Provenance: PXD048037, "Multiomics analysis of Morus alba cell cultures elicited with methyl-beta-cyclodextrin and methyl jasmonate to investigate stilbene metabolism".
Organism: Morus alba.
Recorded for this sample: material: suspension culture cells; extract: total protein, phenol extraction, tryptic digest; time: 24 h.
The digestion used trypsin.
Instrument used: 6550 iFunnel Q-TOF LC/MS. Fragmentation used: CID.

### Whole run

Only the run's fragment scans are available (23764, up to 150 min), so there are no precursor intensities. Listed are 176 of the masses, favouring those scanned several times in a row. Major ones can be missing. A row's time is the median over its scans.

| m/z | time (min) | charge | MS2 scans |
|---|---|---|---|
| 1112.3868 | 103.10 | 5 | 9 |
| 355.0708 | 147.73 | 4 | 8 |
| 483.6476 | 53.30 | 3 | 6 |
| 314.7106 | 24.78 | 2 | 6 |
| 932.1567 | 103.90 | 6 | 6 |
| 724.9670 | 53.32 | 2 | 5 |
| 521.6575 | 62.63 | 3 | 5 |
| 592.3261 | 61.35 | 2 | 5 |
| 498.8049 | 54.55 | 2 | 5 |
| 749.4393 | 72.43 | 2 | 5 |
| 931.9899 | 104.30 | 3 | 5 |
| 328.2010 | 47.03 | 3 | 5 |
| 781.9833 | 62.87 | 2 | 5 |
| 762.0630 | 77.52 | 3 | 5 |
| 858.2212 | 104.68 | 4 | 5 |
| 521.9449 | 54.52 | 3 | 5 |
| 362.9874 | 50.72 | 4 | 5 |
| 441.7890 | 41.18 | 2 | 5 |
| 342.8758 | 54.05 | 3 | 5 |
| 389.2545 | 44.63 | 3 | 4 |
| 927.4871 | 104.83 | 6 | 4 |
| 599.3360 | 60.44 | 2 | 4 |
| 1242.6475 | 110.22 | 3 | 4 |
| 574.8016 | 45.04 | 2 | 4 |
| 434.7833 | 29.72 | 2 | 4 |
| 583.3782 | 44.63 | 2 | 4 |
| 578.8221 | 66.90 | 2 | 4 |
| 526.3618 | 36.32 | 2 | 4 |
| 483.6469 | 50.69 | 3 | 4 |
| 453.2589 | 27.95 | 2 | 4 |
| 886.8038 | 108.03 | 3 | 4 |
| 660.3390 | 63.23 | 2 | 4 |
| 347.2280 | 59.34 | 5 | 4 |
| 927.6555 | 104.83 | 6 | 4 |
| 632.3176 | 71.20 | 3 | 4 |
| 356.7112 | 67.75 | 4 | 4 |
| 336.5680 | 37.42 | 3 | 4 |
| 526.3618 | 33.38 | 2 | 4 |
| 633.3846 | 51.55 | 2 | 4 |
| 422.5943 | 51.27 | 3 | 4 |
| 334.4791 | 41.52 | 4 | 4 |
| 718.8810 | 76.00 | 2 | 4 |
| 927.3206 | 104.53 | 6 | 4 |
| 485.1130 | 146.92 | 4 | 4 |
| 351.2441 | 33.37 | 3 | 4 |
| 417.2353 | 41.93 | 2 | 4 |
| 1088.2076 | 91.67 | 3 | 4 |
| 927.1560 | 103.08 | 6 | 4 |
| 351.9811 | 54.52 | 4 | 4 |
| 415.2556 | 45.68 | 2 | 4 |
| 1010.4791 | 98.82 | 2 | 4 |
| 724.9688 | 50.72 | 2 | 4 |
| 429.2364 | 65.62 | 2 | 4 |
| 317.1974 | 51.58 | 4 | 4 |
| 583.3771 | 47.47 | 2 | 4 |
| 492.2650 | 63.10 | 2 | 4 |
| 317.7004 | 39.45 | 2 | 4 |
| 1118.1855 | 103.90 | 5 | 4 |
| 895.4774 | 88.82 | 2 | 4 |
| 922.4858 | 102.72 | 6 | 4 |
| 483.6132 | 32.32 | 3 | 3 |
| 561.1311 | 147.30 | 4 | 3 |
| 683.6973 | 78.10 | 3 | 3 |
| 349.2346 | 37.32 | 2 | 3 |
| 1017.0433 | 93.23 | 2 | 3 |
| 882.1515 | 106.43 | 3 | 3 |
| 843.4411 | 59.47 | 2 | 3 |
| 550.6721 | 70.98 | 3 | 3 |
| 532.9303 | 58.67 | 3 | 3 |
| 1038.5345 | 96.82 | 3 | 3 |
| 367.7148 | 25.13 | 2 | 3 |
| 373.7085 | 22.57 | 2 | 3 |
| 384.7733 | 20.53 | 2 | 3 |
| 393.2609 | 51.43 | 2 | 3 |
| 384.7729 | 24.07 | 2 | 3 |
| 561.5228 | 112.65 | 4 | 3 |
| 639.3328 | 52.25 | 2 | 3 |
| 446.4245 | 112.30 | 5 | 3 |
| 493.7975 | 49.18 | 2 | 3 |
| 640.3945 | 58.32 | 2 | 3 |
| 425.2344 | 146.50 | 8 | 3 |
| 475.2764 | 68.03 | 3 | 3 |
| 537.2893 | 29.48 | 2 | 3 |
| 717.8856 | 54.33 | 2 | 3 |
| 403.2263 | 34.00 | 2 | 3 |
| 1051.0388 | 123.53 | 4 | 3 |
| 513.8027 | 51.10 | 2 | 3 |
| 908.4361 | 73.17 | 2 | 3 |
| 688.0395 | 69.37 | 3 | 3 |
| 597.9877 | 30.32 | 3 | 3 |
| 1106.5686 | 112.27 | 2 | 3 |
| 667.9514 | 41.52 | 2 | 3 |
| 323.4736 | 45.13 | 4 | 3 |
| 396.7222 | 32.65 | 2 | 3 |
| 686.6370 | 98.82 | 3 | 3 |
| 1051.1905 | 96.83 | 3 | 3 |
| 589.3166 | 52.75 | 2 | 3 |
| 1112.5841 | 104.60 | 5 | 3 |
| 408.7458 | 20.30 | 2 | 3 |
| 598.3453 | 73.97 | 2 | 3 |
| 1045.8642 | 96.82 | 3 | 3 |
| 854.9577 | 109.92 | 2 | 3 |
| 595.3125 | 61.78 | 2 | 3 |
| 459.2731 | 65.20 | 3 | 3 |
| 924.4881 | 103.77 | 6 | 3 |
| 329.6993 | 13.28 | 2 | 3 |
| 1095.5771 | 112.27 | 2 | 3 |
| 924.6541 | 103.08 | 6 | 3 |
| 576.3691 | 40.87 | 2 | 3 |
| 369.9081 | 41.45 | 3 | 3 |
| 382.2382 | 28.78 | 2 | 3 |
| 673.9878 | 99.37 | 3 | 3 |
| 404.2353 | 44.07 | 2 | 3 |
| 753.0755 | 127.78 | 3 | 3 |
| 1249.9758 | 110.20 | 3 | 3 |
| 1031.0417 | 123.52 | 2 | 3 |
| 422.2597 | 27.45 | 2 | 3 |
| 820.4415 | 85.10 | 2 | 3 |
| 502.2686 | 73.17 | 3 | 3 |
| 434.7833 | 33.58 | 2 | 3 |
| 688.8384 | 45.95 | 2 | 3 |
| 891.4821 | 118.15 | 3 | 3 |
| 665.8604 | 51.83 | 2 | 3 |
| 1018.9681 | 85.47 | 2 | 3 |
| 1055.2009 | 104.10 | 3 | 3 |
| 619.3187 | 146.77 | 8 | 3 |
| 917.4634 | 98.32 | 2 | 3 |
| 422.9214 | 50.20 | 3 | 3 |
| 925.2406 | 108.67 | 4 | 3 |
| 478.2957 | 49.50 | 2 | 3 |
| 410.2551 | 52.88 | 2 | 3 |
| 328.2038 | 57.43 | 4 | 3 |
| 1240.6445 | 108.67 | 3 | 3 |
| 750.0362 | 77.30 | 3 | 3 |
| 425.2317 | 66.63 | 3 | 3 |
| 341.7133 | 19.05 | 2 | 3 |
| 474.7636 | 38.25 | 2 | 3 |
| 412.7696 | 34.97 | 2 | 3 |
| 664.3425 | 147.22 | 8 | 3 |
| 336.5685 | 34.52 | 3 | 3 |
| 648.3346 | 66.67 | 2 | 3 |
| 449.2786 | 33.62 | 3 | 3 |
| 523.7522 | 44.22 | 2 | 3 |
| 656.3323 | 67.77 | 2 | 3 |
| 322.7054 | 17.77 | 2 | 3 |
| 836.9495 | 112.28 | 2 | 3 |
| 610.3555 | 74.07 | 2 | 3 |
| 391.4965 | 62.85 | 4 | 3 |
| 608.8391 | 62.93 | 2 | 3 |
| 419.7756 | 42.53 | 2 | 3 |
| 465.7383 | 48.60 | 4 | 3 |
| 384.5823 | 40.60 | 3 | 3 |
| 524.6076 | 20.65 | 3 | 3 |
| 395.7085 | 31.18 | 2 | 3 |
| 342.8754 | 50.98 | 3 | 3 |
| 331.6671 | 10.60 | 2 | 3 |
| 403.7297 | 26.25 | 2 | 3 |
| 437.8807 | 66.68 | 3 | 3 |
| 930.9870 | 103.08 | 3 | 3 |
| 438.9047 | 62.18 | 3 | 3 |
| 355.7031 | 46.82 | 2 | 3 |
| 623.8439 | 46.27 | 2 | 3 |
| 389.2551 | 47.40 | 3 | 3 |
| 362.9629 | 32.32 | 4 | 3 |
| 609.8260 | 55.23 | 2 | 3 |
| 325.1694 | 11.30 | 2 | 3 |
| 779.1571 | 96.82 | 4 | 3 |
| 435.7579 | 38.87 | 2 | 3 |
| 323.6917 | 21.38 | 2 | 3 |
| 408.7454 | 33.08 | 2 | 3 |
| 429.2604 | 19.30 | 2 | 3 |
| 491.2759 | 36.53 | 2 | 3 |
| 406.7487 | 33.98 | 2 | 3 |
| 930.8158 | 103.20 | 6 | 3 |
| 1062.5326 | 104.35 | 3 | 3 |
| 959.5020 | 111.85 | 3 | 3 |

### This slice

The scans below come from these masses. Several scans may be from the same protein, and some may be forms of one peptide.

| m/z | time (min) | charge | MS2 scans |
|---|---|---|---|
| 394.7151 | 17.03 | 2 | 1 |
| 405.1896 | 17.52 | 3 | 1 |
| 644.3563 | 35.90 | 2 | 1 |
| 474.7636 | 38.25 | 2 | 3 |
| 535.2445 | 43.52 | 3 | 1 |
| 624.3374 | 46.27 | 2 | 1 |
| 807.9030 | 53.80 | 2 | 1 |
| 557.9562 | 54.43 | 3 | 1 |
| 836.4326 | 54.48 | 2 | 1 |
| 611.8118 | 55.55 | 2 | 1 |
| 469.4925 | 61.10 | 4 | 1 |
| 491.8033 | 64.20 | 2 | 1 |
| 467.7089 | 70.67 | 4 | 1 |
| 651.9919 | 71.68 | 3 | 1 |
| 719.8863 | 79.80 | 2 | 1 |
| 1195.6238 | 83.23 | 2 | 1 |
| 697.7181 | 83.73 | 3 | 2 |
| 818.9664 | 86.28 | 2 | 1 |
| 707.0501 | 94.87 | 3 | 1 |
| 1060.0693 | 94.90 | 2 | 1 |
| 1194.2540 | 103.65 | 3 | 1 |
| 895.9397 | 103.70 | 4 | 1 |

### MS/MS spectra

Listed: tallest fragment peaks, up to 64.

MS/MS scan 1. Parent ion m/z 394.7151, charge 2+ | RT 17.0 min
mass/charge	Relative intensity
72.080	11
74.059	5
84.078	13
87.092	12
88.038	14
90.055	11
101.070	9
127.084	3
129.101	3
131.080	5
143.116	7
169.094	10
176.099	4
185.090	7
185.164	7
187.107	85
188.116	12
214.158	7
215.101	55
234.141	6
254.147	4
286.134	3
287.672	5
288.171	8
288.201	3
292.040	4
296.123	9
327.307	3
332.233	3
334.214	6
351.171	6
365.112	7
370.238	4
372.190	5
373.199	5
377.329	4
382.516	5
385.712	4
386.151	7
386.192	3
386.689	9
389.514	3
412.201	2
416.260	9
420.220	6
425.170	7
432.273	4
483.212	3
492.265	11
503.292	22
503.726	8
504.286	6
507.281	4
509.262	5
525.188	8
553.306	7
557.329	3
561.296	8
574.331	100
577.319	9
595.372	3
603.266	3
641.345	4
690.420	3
Top hit: DVASQIR, moderate
From: Hypersensitive-induced response protein 1 (L484_001032, W9S324, Morus notabilis), if the peptide is right
Matched peaks: 72.080 immonium V; 88.038 a1; 101.070 immonium Q; 187.107 a2; 215.101 b2; 286.134 b3; 287.672 y5^2; 288.201 y2; 385.712 precursor-H2O^2; 416.260 y3; 483.212 b5-H2O; 503.292 y4; 574.331 y5

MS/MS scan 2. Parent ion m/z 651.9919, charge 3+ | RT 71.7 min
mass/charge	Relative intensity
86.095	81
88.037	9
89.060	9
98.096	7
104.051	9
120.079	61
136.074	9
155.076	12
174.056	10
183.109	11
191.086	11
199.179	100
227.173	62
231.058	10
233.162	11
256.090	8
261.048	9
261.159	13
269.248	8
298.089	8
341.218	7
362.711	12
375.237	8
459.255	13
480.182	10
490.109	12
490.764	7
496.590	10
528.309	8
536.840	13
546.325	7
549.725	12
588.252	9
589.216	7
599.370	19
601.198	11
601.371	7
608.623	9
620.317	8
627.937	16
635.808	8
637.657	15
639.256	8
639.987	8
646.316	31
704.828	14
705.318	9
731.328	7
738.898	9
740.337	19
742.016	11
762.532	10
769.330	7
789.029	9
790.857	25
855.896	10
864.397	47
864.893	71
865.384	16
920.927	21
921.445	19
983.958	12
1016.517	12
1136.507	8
Top hit: ILFTALC[+57.0215]HTDAYTWGGK, strong
From: S-(hydroxymethyl)glutathione dehydrogenase (L484_015899, W9QX22, Morus notabilis)
Matched peaks: 86.095 immonium L/I; 120.079 immonium F; 136.074 immonium Y; 199.179 a2; 227.173 b2; 261.159 y3; 528.309 b5-H2O; 546.325 b5; 646.316 precursor-NH3^3; 704.828 y12^2; 731.328 y13-H2O^2; 740.337 y13^2; 790.857 y14^2; 855.896 y15-NH3^2; 864.397 y15^2; 864.893 y15^2 M+1; 920.927 y16^2

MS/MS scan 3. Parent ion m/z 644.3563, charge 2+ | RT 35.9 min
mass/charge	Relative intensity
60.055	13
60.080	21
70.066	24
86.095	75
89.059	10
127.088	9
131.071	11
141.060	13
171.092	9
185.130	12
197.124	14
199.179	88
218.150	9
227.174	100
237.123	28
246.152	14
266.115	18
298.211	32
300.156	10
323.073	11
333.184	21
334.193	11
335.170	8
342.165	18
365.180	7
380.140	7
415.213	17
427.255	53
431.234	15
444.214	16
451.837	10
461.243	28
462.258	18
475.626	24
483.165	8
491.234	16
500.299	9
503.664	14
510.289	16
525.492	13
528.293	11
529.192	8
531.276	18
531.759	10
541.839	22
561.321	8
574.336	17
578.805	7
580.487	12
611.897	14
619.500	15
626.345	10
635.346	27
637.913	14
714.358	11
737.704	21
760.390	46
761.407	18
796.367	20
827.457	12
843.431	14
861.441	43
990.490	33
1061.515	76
Top hit: no peptide assigned

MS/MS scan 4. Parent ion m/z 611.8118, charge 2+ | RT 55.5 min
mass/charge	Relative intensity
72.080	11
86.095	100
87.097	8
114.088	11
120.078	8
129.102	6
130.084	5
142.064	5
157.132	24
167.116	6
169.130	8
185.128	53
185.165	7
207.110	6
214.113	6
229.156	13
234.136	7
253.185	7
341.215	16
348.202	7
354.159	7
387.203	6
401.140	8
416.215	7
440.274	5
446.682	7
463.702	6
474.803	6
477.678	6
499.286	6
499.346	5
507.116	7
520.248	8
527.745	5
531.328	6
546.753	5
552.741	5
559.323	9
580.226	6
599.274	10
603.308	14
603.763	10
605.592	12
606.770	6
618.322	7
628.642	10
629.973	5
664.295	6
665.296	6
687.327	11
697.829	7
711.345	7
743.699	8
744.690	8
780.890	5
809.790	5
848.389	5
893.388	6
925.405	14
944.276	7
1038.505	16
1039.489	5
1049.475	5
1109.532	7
Top hit: IAINFC[+57.0215]EEVK, very strong
From: L-ascorbate peroxidase (L484_026654, W9T0Q6, Morus notabilis)
Matched peaks: 72.080 immonium V; 86.095 immonium L/I; 87.097 immonium L/I M+1; 120.078 immonium F; 129.102 y1-H2O; 157.132 a2; 167.116 b2-H2O; 185.128 b2; 229.156 y2-NH3; 531.328 a5; 546.753 y9-NH3^2; 559.323 b5; 664.295 y5; 848.389 b7; 925.405 y7; 1109.532 y9

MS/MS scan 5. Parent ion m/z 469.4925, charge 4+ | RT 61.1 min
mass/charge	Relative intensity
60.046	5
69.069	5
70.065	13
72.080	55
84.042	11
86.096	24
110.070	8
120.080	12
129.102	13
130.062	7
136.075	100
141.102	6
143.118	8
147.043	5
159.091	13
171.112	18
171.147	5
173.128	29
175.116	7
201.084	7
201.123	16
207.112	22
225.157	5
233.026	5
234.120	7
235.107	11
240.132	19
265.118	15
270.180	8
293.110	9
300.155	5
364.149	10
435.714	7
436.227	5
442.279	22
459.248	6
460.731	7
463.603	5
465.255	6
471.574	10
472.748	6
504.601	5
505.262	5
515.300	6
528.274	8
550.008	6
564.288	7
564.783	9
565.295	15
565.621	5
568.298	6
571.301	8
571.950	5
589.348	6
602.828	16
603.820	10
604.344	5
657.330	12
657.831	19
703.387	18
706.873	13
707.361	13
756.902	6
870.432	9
Top hit: YEAVVWEKPWQHFR, very strong
From: Cysteine proteinase inhibitor 5 (L484_004273, W9R7F6, Morus notabilis)
Matched peaks: 70.065 immonium P; 72.080 immonium V; 110.070 immonium H; 120.080 immonium F; 136.075 immonium Y; 143.118 internal AV-CO; 159.091 immonium W; 171.112 internal AV; 175.116 y1; 265.118 a2; 270.180 internal AVV; 293.110 b2; 300.155 internal EAV; 364.149 b3; 435.714 y6^2; 459.248 y3; 471.574 y10^3; 504.601 y11^3; 528.274 y12^3; 564.288 y8^2; 571.301 y13^3; 657.330 y9^2; 657.831 y9^2 M+1; 706.873 y10^2; 870.432 y6

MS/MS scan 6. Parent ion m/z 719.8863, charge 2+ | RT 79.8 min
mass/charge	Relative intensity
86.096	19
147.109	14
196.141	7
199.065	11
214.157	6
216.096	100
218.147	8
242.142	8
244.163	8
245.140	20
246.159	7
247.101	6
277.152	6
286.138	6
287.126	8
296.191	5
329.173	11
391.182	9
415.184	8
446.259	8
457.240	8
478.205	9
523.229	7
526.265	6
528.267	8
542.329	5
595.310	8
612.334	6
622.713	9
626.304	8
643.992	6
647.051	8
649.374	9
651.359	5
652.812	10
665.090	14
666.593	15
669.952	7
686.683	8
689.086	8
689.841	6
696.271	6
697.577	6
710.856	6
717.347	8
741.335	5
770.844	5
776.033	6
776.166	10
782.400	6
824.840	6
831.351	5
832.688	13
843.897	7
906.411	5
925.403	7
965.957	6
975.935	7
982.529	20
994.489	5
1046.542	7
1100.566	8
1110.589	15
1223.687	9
Top hit: SQIQAYVFDVIR, strong
From: Hypersensitive-induced response protein 1 (L484_001032, W9S324, Morus notabilis)
Matched peaks: 86.096 immonium L/I; 216.096 b2; 457.240 b4; 528.267 b5; 612.334 y10^2; 649.374 y5; 982.529 y8; 1110.589 y9; 1223.687 y10

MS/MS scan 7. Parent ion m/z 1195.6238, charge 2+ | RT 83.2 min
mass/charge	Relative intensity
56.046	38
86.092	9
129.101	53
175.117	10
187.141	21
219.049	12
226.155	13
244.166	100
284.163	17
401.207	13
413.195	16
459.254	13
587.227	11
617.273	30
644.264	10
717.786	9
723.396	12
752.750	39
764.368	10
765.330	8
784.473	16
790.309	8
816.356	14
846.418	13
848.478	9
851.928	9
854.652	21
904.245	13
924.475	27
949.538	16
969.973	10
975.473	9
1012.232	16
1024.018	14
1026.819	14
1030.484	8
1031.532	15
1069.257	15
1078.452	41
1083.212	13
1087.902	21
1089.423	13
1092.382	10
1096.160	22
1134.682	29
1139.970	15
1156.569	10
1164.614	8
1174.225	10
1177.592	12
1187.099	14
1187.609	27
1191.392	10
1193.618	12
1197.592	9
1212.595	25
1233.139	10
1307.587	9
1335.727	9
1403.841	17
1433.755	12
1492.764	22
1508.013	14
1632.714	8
Top hit: LTSEIGEQVQIVGDDLLVTNPK, carrying a sodium ion in place of a proton (+21.982 Da) at an undetermined site, weak
From: phosphopyruvate hydratase (L484_003561, W9RDF9, Morus notabilis), if the peptide is right
Matched peaks: 129.101 y1-H2O; 187.141 a2; 226.155 y2-H2O; 244.166 y2; 284.163 b3-H2O; 413.195 b4-H2O; 459.254 y4; 1187.099 precursor-NH3^2; 1187.609 precursor-NH3^2 M+1; 1433.755 y13

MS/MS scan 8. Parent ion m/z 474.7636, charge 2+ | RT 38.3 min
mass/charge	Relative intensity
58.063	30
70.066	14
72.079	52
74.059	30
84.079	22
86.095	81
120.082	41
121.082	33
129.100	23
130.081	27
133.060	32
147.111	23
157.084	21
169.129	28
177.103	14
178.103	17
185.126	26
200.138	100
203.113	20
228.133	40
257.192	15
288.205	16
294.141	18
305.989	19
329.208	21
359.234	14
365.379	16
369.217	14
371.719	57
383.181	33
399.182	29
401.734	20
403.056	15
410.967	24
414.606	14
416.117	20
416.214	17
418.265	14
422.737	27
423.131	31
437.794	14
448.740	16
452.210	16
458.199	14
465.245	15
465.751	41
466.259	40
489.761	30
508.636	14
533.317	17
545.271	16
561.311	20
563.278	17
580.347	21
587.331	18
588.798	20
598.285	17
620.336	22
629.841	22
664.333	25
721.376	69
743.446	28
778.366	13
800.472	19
Top hit: NLTSFKPAA, weak
From: Cysteine proteinase inhibitor 5 (L484_004273, W9R7F6, Morus notabilis), if the peptide is right
Matched peaks: 70.066 immonium P; 74.059 immonium T; 84.079 immonium K-NH3; 86.095 immonium L/I; 120.082 immonium F; 200.138 a2; 228.133 b2; 369.217 y4-NH3; 399.182 b4-NH3; 416.214 b4; 465.751 precursor-H2O^2; 533.317 y5; 545.271 b5-H2O; 563.278 b5; 620.336 y6; 721.376 y7

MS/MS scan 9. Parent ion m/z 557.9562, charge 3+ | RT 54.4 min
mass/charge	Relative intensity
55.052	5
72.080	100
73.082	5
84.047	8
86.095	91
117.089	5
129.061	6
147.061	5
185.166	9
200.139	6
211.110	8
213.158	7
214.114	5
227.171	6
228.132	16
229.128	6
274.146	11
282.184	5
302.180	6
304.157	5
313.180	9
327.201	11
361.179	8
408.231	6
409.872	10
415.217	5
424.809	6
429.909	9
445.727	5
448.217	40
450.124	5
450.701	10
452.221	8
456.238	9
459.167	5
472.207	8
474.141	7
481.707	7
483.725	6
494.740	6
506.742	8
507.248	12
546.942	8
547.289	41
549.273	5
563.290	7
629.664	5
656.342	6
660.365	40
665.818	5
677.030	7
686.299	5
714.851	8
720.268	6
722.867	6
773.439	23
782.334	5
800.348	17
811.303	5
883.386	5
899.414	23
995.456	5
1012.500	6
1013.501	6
Top hit: VQVEDDNVLLVSGER, very strong
From: SHSP domain-containing protein (L484_003777, W9QZZ7, Morus notabilis)
Matched peaks: 72.080 immonium V; 86.095 immonium L/I; 185.166 internal VL-CO; 200.139 a2; 211.110 b2-NH3; 213.158 internal VL; 228.132 b2; 274.146 y5^2; 304.157 y2; 327.201 b3; 361.179 y3; 448.217 y4; 456.238 b4; 472.207 internal QVED; 547.289 y5; 660.365 y6; 686.299 b6; 722.867 y13^2; 773.439 y7; 782.334 b7-H2O; 800.348 b7; 899.414 b8; 995.456 b9-NH3; 1012.500 b9; 1013.501 b9 M+1

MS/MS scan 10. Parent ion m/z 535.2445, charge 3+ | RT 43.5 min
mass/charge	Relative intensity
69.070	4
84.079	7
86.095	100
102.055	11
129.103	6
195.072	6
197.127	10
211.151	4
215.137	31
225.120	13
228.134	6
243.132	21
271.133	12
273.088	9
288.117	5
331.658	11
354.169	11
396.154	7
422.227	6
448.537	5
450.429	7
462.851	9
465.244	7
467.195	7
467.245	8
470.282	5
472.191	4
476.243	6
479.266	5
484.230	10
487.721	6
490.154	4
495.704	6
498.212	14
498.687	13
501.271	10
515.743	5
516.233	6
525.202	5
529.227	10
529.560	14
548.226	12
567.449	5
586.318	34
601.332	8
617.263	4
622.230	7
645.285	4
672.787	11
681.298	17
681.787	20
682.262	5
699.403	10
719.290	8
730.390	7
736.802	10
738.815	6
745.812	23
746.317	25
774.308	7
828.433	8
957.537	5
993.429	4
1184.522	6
Top hit: no reliable match

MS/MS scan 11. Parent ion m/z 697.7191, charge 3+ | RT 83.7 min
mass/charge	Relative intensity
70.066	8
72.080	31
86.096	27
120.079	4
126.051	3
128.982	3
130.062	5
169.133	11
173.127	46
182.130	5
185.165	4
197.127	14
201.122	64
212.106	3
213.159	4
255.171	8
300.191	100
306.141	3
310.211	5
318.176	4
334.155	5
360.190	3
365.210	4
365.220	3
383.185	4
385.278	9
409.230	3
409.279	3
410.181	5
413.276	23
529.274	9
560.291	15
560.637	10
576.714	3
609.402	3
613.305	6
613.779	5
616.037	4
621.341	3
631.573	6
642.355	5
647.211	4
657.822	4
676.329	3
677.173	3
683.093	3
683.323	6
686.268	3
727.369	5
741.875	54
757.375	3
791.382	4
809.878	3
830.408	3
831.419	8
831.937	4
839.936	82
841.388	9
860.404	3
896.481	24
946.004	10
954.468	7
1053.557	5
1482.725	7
Top hit: SLVLPVPAFNVINGGSHAGNK, very strong
From: phosphopyruvate hydratase (L484_003561, W9RDF9, Morus notabilis)
Matched peaks: 70.066 immonium P; 72.080 immonium V; 86.096 immonium L/I; 120.079 immonium F; 169.133 internal PV-CO; 173.127 a2; 185.165 internal LV-CO; 197.127 internal PV; 201.122 b2; 213.159 internal LV; 300.191 b3; 310.211 internal VLP; 318.176 y3; 365.220 internal PVPA; 385.278 a4; 409.279 internal VLPV; 413.276 b4; 529.274 internal PAFNV; 609.402 b6; 613.305 y6; 642.355 internal PAFNVI; 657.822 y13^2; 741.875 y15^2; 831.419 y17-NH3^2; 839.936 y17^2; 841.388 y9; 896.481 y18^2; 946.004 y19^2; 954.468 y10; 1053.557 y11; 1482.725 y15

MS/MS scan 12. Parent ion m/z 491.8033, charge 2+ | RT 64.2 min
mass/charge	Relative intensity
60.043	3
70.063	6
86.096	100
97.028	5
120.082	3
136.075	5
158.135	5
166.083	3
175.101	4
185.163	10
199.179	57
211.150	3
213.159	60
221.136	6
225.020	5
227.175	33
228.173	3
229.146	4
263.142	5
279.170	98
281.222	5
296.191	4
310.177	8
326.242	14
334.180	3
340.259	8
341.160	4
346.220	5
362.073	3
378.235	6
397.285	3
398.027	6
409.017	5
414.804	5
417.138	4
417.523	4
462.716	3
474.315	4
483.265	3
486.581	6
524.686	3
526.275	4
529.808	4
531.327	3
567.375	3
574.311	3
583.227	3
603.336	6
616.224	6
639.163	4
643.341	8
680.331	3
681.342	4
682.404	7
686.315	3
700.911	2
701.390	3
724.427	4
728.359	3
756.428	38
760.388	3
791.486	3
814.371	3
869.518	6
Top hit: LILYGLYK, strong
From: Acyl-CoA-binding protein (L484_022710, W9SCA0, Morus notabilis)
Matched peaks: 86.096 immonium L/I; 136.075 immonium Y; 199.179 a2; 227.175 b2; 310.177 y2; 340.259 b3; 643.341 y5; 756.428 y6; 869.518 y7

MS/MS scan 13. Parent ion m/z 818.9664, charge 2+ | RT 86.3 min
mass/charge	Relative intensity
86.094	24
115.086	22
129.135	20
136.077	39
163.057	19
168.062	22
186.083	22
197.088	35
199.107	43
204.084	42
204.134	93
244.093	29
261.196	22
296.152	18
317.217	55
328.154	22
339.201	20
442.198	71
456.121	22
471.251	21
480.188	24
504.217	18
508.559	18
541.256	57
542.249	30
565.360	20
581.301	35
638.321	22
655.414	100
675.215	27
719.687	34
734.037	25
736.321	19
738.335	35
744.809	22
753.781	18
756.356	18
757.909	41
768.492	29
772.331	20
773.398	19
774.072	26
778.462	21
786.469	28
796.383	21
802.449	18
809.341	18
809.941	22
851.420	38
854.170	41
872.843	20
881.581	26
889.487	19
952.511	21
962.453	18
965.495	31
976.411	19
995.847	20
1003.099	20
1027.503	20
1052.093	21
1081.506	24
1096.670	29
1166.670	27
Top hit: [+27.9949]-AVENVNTIIGPALIGK, strong
From: phosphopyruvate hydratase (L484_003561, W9RDF9, Morus notabilis)
Matched peaks: 86.094 immonium L/I; 199.107 b2; 204.134 y2; 317.217 y3; 328.154 b3; 339.201 internal IGPA; 442.198 b4; 541.256 b5; 655.414 y7; 738.335 b7-H2O; 756.356 b7; 768.492 y8; 851.420 b8-H2O; 881.581 y9; 965.495 b9-NH3; 1096.670 y11

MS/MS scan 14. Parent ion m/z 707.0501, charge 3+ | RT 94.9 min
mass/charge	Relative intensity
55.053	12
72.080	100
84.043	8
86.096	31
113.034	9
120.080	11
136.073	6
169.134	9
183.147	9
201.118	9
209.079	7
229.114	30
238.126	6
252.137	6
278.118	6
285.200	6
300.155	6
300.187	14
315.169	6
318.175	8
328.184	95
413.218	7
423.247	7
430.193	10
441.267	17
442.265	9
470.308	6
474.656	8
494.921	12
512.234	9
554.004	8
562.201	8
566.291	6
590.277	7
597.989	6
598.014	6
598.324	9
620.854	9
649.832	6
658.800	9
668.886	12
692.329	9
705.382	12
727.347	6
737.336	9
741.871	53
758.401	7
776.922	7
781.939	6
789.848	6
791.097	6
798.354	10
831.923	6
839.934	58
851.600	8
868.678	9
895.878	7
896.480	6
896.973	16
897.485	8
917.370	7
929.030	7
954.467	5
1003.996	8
Top hit: [+27.9949]-SLVLPVPAFNVINGGSHAGNK, very weak / S[+27.9949]LVLPVPAFNVINGGSHAGNK, very weak
The site of the modification is ambiguous.
From: phosphopyruvate hydratase (L484_003561, W9RDF9, Morus notabilis), if the peptide is right
Matched peaks for the first candidate: 72.080 immonium V; 86.096 immonium L/I; 120.080 immonium F; 229.114 b2; 300.187 a3; 318.175 y3; 328.184 b3; 441.267 b4; 727.347 y8; 741.871 y15^2; 839.934 y17^2; 896.480 y18^2; 954.467 y10

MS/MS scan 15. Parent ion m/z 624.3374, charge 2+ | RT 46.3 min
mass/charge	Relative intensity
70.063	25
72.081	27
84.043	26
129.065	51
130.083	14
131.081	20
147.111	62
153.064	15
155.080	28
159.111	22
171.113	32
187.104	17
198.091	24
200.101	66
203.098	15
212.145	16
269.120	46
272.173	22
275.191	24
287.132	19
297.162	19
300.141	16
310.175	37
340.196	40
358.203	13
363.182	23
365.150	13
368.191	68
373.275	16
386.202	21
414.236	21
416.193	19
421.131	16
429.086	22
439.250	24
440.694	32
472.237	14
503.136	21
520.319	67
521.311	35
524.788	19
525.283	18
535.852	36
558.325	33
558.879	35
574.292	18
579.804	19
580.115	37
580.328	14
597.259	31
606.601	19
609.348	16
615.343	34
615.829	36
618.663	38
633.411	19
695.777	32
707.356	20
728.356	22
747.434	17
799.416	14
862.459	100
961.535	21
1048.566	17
Top hit: AGASVN[+0.9840]NIPLYK, strong
From: phosphopyruvate hydratase (L484_003561, W9RDF9, Morus notabilis)
Matched peaks: 70.063 immonium P; 72.081 immonium V; 129.065 b2; 147.111 y1; 200.101 b3; 269.120 b4-H2O; 287.132 b4; 310.175 y2; 368.191 b5-H2O; 386.202 b5; 520.319 y4; 524.788 y9^2; 579.804 y11-H2O^2; 597.259 b7-H2O; 615.829 precursor-NH3^2; 728.356 b8; 747.434 y6; 862.459 y7; 961.535 y8; 1048.566 y9

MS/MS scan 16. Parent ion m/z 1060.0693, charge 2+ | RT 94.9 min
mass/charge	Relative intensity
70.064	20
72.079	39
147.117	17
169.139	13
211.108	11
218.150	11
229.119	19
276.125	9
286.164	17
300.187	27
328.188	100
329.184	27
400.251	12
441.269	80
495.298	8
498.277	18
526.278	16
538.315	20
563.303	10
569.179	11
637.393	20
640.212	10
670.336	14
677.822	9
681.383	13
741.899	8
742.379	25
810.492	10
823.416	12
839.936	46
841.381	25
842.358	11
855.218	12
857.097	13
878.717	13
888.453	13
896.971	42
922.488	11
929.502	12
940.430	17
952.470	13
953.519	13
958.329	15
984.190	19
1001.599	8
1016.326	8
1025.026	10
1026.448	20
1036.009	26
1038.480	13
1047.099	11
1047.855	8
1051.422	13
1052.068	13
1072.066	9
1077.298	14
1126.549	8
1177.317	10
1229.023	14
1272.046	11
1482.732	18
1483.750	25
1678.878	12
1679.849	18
Top hit: [+27.9949]-SLVLPVPAFNVINGGSHAGNK, very weak
From: phosphopyruvate hydratase (L484_003561, W9RDF9, Morus notabilis), if the peptide is right
Matched peaks: 70.064 immonium P; 72.079 immonium V; 211.108 b2-H2O; 229.119 b2; 300.187 a3; 328.188 b3; 441.269 b4; 526.278 y5; 538.315 b5; 637.393 b6; 670.336 y7; 839.936 y17^2; 841.381 y9; 1482.732 y15; 1678.878 y17

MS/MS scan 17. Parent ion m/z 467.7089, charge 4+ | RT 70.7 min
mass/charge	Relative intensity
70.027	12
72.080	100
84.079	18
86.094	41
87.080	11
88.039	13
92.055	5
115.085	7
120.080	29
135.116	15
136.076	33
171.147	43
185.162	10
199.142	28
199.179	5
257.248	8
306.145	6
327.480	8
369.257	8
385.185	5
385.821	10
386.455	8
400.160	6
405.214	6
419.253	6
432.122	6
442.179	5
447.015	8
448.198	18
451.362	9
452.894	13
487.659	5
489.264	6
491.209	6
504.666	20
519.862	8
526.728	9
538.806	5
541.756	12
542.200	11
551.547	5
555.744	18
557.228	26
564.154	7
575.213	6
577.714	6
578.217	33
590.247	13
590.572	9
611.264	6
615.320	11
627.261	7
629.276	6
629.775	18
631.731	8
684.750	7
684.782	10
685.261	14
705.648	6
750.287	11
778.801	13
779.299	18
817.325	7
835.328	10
Top hit: VVIGMDVAASEFYGEDK with a calcium ion in place of two protons (+37.947 Da); the site is not settled, strong
From: phosphopyruvate hydratase (L484_003561, W9RDF9, Morus notabilis)
Matched peaks: 72.080 immonium V; 86.094 immonium L/I; 88.039 immonium D; 120.080 immonium F; 136.076 immonium Y; 171.147 a2; 199.142 b2; 369.257 b4; 448.198 y4; 542.200 y9^2; 577.714 y10^2; 611.264 y5; 615.320 b6; 627.261 y11^2; 750.287 y13^2; 778.801 y14^2; 779.299 y14^2 M+1; 835.328 y15^2

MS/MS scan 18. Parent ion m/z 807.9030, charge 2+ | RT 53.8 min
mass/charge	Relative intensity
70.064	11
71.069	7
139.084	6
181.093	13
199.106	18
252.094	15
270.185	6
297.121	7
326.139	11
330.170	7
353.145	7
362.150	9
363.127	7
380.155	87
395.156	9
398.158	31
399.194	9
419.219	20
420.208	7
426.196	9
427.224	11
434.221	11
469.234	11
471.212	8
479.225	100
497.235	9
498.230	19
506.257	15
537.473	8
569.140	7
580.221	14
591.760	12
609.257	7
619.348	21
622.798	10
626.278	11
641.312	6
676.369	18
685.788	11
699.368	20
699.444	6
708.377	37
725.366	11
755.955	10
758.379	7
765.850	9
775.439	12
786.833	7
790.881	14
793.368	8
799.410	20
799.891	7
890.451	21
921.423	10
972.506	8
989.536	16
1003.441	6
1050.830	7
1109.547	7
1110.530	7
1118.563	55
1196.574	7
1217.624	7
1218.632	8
Top hit: [+27.9949]-GNPTVEVDVGLSNGTK, strong
From: phosphopyruvate hydratase (L484_003561, W9RDF9, Morus notabilis)
Matched peaks: 70.064 immonium P; 199.106 internal PT; 297.121 b3; 380.155 b4-H2O; 419.219 y4; 479.225 b5-H2O; 497.235 b5; 506.257 y5; 609.257 b6-NH3; 619.348 y6; 626.278 b6; 641.312 internal PTVEVD; 676.369 y7; 699.368 y14-H2O^2; 708.377 y14^2; 775.439 y8; 890.451 y9; 921.423 b9-H2O; 972.506 y10-NH3; 989.536 y10; 1109.547 b11; 1118.563 y11; 1196.574 b12; 1217.624 y12; 1218.632 y12 M+1

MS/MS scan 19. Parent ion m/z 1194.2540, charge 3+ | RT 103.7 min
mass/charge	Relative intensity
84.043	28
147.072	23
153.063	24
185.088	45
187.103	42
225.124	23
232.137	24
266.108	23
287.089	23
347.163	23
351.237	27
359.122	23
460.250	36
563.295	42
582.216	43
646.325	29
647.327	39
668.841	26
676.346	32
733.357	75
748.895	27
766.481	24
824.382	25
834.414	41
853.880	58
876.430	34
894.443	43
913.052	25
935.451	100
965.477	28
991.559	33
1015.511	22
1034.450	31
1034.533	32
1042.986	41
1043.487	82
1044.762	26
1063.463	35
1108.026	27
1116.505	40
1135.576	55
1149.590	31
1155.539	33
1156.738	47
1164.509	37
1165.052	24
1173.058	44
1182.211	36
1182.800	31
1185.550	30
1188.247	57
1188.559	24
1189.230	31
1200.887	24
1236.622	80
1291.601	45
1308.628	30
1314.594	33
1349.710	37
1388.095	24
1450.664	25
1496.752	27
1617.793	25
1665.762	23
Top hit: HTGPGLLSMANAGQDTNGSQFFITTVTTSWLDGR, strong
From: Peptidyl-prolyl cis-trans isomerase (L484_022005, W9RP45, Morus notabilis)
Matched peaks: 84.043 immonium Q-NH3; 232.137 y2; 347.163 y3; 460.250 y4; 563.295 b6; 646.325 y5; 733.357 y6; 748.895 y13^2; 824.382 b17-H2O^2; 834.414 y7; 876.430 b9-H2O; 894.443 b9; 935.451 y8; 965.477 b10; 1015.511 y18^2; 1034.450 b21-NH3^2; 1034.533 y9; 1042.986 b21^2; 1043.487 b21^2 M+1; 1116.505 b22^2; 1135.576 y10; 1173.058 b23^2; 1188.247 precursor-H2O^3; 1188.559 precursor-NH3^3; 1236.622 y11; 1308.628 y24^2; 1349.710 y12; 1450.664 b15; 1496.752 y13; 1617.793 b31^2; 1665.762 b17

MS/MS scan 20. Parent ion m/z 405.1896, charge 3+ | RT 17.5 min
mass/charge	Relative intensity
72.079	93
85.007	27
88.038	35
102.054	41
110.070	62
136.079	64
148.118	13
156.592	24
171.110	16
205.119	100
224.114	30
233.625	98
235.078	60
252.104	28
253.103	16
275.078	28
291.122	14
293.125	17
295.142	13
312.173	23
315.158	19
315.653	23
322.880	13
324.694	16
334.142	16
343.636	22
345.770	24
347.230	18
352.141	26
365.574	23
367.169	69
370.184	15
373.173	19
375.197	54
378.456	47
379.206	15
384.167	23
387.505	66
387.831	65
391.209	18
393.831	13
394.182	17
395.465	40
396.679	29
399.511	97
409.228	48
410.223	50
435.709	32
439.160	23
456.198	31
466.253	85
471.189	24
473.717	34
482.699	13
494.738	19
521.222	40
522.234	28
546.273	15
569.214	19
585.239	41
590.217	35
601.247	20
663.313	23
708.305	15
Top hit: NHGFEYGPHR, very strong
From: DUF642 domain-containing protein (L484_003208, W9RT32, Morus notabilis)
Matched peaks: 102.054 immonium E; 110.070 immonium H; 136.079 immonium Y; 156.592 y2^2; 205.119 y3^2; 224.114 a2; 233.625 y4^2; 235.078 b2-NH3; 252.104 b2; 291.122 b3-H2O; 293.125 b5^2; 312.173 y2; 315.158 y5^2; 367.169 y9^3; 399.511 precursor-NH3^3; 409.228 y3; 456.198 b4; 466.253 y4; 585.239 b5

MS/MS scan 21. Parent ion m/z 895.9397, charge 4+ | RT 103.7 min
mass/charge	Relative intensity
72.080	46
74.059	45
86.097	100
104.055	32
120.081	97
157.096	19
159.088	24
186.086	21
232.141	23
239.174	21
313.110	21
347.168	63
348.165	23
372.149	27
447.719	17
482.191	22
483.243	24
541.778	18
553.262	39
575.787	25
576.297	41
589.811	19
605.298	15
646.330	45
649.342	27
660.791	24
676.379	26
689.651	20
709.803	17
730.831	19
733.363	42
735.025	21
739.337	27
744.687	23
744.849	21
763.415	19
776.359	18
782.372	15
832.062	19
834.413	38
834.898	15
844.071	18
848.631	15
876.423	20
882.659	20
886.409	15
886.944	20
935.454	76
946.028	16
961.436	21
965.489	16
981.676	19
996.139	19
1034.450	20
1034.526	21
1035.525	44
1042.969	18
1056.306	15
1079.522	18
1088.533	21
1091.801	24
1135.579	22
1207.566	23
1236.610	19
The same neutral mass as scan 19, at another charge and at about the same time. Shared peaks include that scan's y3, y5, y6, y7, y8, y9, y10 and y11.
Top hit: HTGPGLLSMANAGQDTNGSQFFITTVTTSWLDGR, very strong
From: Peptidyl-prolyl cis-trans isomerase (L484_022005, W9RP45, Morus notabilis)
Matched peaks: 72.080 immonium V; 74.059 immonium T; 86.097 immonium L/I; 104.055 immonium M; 120.081 immonium F; 186.086 internal AN; 232.141 y2; 347.168 y3; 372.149 internal AGQD; 483.243 b10^2; 575.787 b12^2; 646.330 y5; 676.379 b7; 733.363 y6; 763.415 b8; 776.359 b16^2; 834.413 y7; 876.423 b9-H2O; 935.454 y8; 965.489 b10; 1034.450 b21-NH3^2; 1034.526 y9; 1042.969 b21^2; 1079.522 b11; 1135.579 y10; 1207.566 b13; 1236.610 y11

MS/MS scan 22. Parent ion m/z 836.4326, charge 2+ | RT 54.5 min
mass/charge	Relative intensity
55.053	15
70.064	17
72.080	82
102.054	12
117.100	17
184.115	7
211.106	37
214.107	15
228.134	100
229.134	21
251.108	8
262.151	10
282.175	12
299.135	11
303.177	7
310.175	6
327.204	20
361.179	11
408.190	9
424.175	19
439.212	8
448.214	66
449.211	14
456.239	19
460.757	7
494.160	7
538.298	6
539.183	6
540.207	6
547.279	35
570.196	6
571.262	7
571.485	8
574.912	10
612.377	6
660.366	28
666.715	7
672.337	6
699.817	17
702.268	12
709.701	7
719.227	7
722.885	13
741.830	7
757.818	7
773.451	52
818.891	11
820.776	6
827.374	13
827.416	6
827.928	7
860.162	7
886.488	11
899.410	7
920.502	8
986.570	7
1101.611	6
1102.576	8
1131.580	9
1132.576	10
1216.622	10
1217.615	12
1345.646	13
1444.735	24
The same neutral mass as scan 9, at another charge and at about the same time. Shared peaks include scan 9's b3, b4, b8, y3, y4, y5, y6 and y7.
Top hit: VQVEDDNVLLVSGER, very strong
From: SHSP domain-containing protein (L484_003777, W9QZZ7, Morus notabilis)
Matched peaks: 72.080 immonium V; 102.054 immonium E; 211.106 b2-NH3; 228.134 b2; 310.175 b3-NH3; 327.204 b3; 361.179 y3; 439.212 b4-NH3; 448.214 y4; 456.239 b4; 547.279 y5; 571.262 b5; 660.366 y6; 773.451 y7; 827.416 precursor-H2O^2; 827.928 precursor-NH3^2; 899.410 b8; 986.570 y9; 1101.611 y10; 1216.622 y11; 1217.615 y11 M+1; 1345.646 y12; 1444.735 y13

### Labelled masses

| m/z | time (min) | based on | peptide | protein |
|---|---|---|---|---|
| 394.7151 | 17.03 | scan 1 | DVASQIR (uncertain) | Hypersensitive-induced response protein 1 (W9S324), if the peptide is right |
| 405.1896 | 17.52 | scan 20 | NHGFEYGPHR | DUF642 domain-containing protein (W9RT32) |
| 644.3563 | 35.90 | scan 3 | no label | - |
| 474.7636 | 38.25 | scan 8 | NLTSFKPAA (only a guess) | Cysteine proteinase inhibitor 5 (W9R7F6), if the peptide is right |
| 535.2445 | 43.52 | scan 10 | no label | - |
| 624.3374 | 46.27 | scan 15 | AGASVN[+0.9840]NIPLYK | phosphopyruvate hydratase (W9RDF9) |
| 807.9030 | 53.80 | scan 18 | [+27.9949]-GNPTVEVDVGLSNGTK | phosphopyruvate hydratase (W9RDF9) |
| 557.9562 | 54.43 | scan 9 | VQVEDDNVLLVSGER | SHSP domain-containing protein (W9QZZ7) |
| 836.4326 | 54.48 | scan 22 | VQVEDDNVLLVSGER | SHSP domain-containing protein (W9QZZ7) |
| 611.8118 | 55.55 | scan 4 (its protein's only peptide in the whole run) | IAINFC[+57.0215]EEVK | L-ascorbate peroxidase (W9T0Q6) (rests on one peptide) |
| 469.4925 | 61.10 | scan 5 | YEAVVWEKPWQHFR | Cysteine proteinase inhibitor 5 (W9R7F6) |
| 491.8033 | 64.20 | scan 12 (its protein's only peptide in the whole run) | LILYGLYK | Acyl-CoA-binding protein (W9SCA0) (rests on one peptide) |
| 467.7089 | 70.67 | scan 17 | VVIGMDVAASEFYGEDK + a calcium ion in place of two protons (+37.947 Da) (site open) | phosphopyruvate hydratase (W9RDF9) |
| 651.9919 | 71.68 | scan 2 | ILFTALC[+57.0215]HTDAYTWGGK | S-(hydroxymethyl)glutathione dehydrogenase (W9QX22) |
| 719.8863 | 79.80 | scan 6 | SQIQAYVFDVIR | Hypersensitive-induced response protein 1 (W9S324) |
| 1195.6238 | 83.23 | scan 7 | LTSEIGEQVQIVGDDLLVTNPK + a sodium ion in place of a proton (+21.982 Da) (site open) (only a guess) | phosphopyruvate hydratase (W9RDF9), if the peptide is right |
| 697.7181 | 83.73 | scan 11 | SLVLPVPAFNVINGGSHAGNK | phosphopyruvate hydratase (W9RDF9) |
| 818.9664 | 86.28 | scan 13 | [+27.9949]-AVENVNTIIGPALIGK | phosphopyruvate hydratase (W9RDF9) |
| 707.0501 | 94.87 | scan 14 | [+27.9949]-SLVLPVPAFNVINGGSHAGNK (only a guess) | phosphopyruvate hydratase (W9RDF9), if the peptide is right |
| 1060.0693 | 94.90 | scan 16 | [+27.9949]-SLVLPVPAFNVINGGSHAGNK (only a guess) | phosphopyruvate hydratase (W9RDF9), if the peptide is right |
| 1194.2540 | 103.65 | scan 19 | HTGPGLLSMANAGQDTNGSQFFITTVTTSWLDGR | Peptidyl-prolyl cis-trans isomerase (W9RP45) |
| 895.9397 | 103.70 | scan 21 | HTGPGLLSMANAGQDTNGSQFFITTVTTSWLDGR | Peptidyl-prolyl cis-trans isomerase (W9RP45) |

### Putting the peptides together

- Scans 11, 13, 15, 17 and 18: 5 peptides of phosphopyruvate hydratase (L484_003561, W9RDF9, Morus notabilis). These scans cover residues 17-32, 66-81, 126-137, 147-167 and 245-261 of its 444 residues. Scans 7, 14 and 16 may belong here too.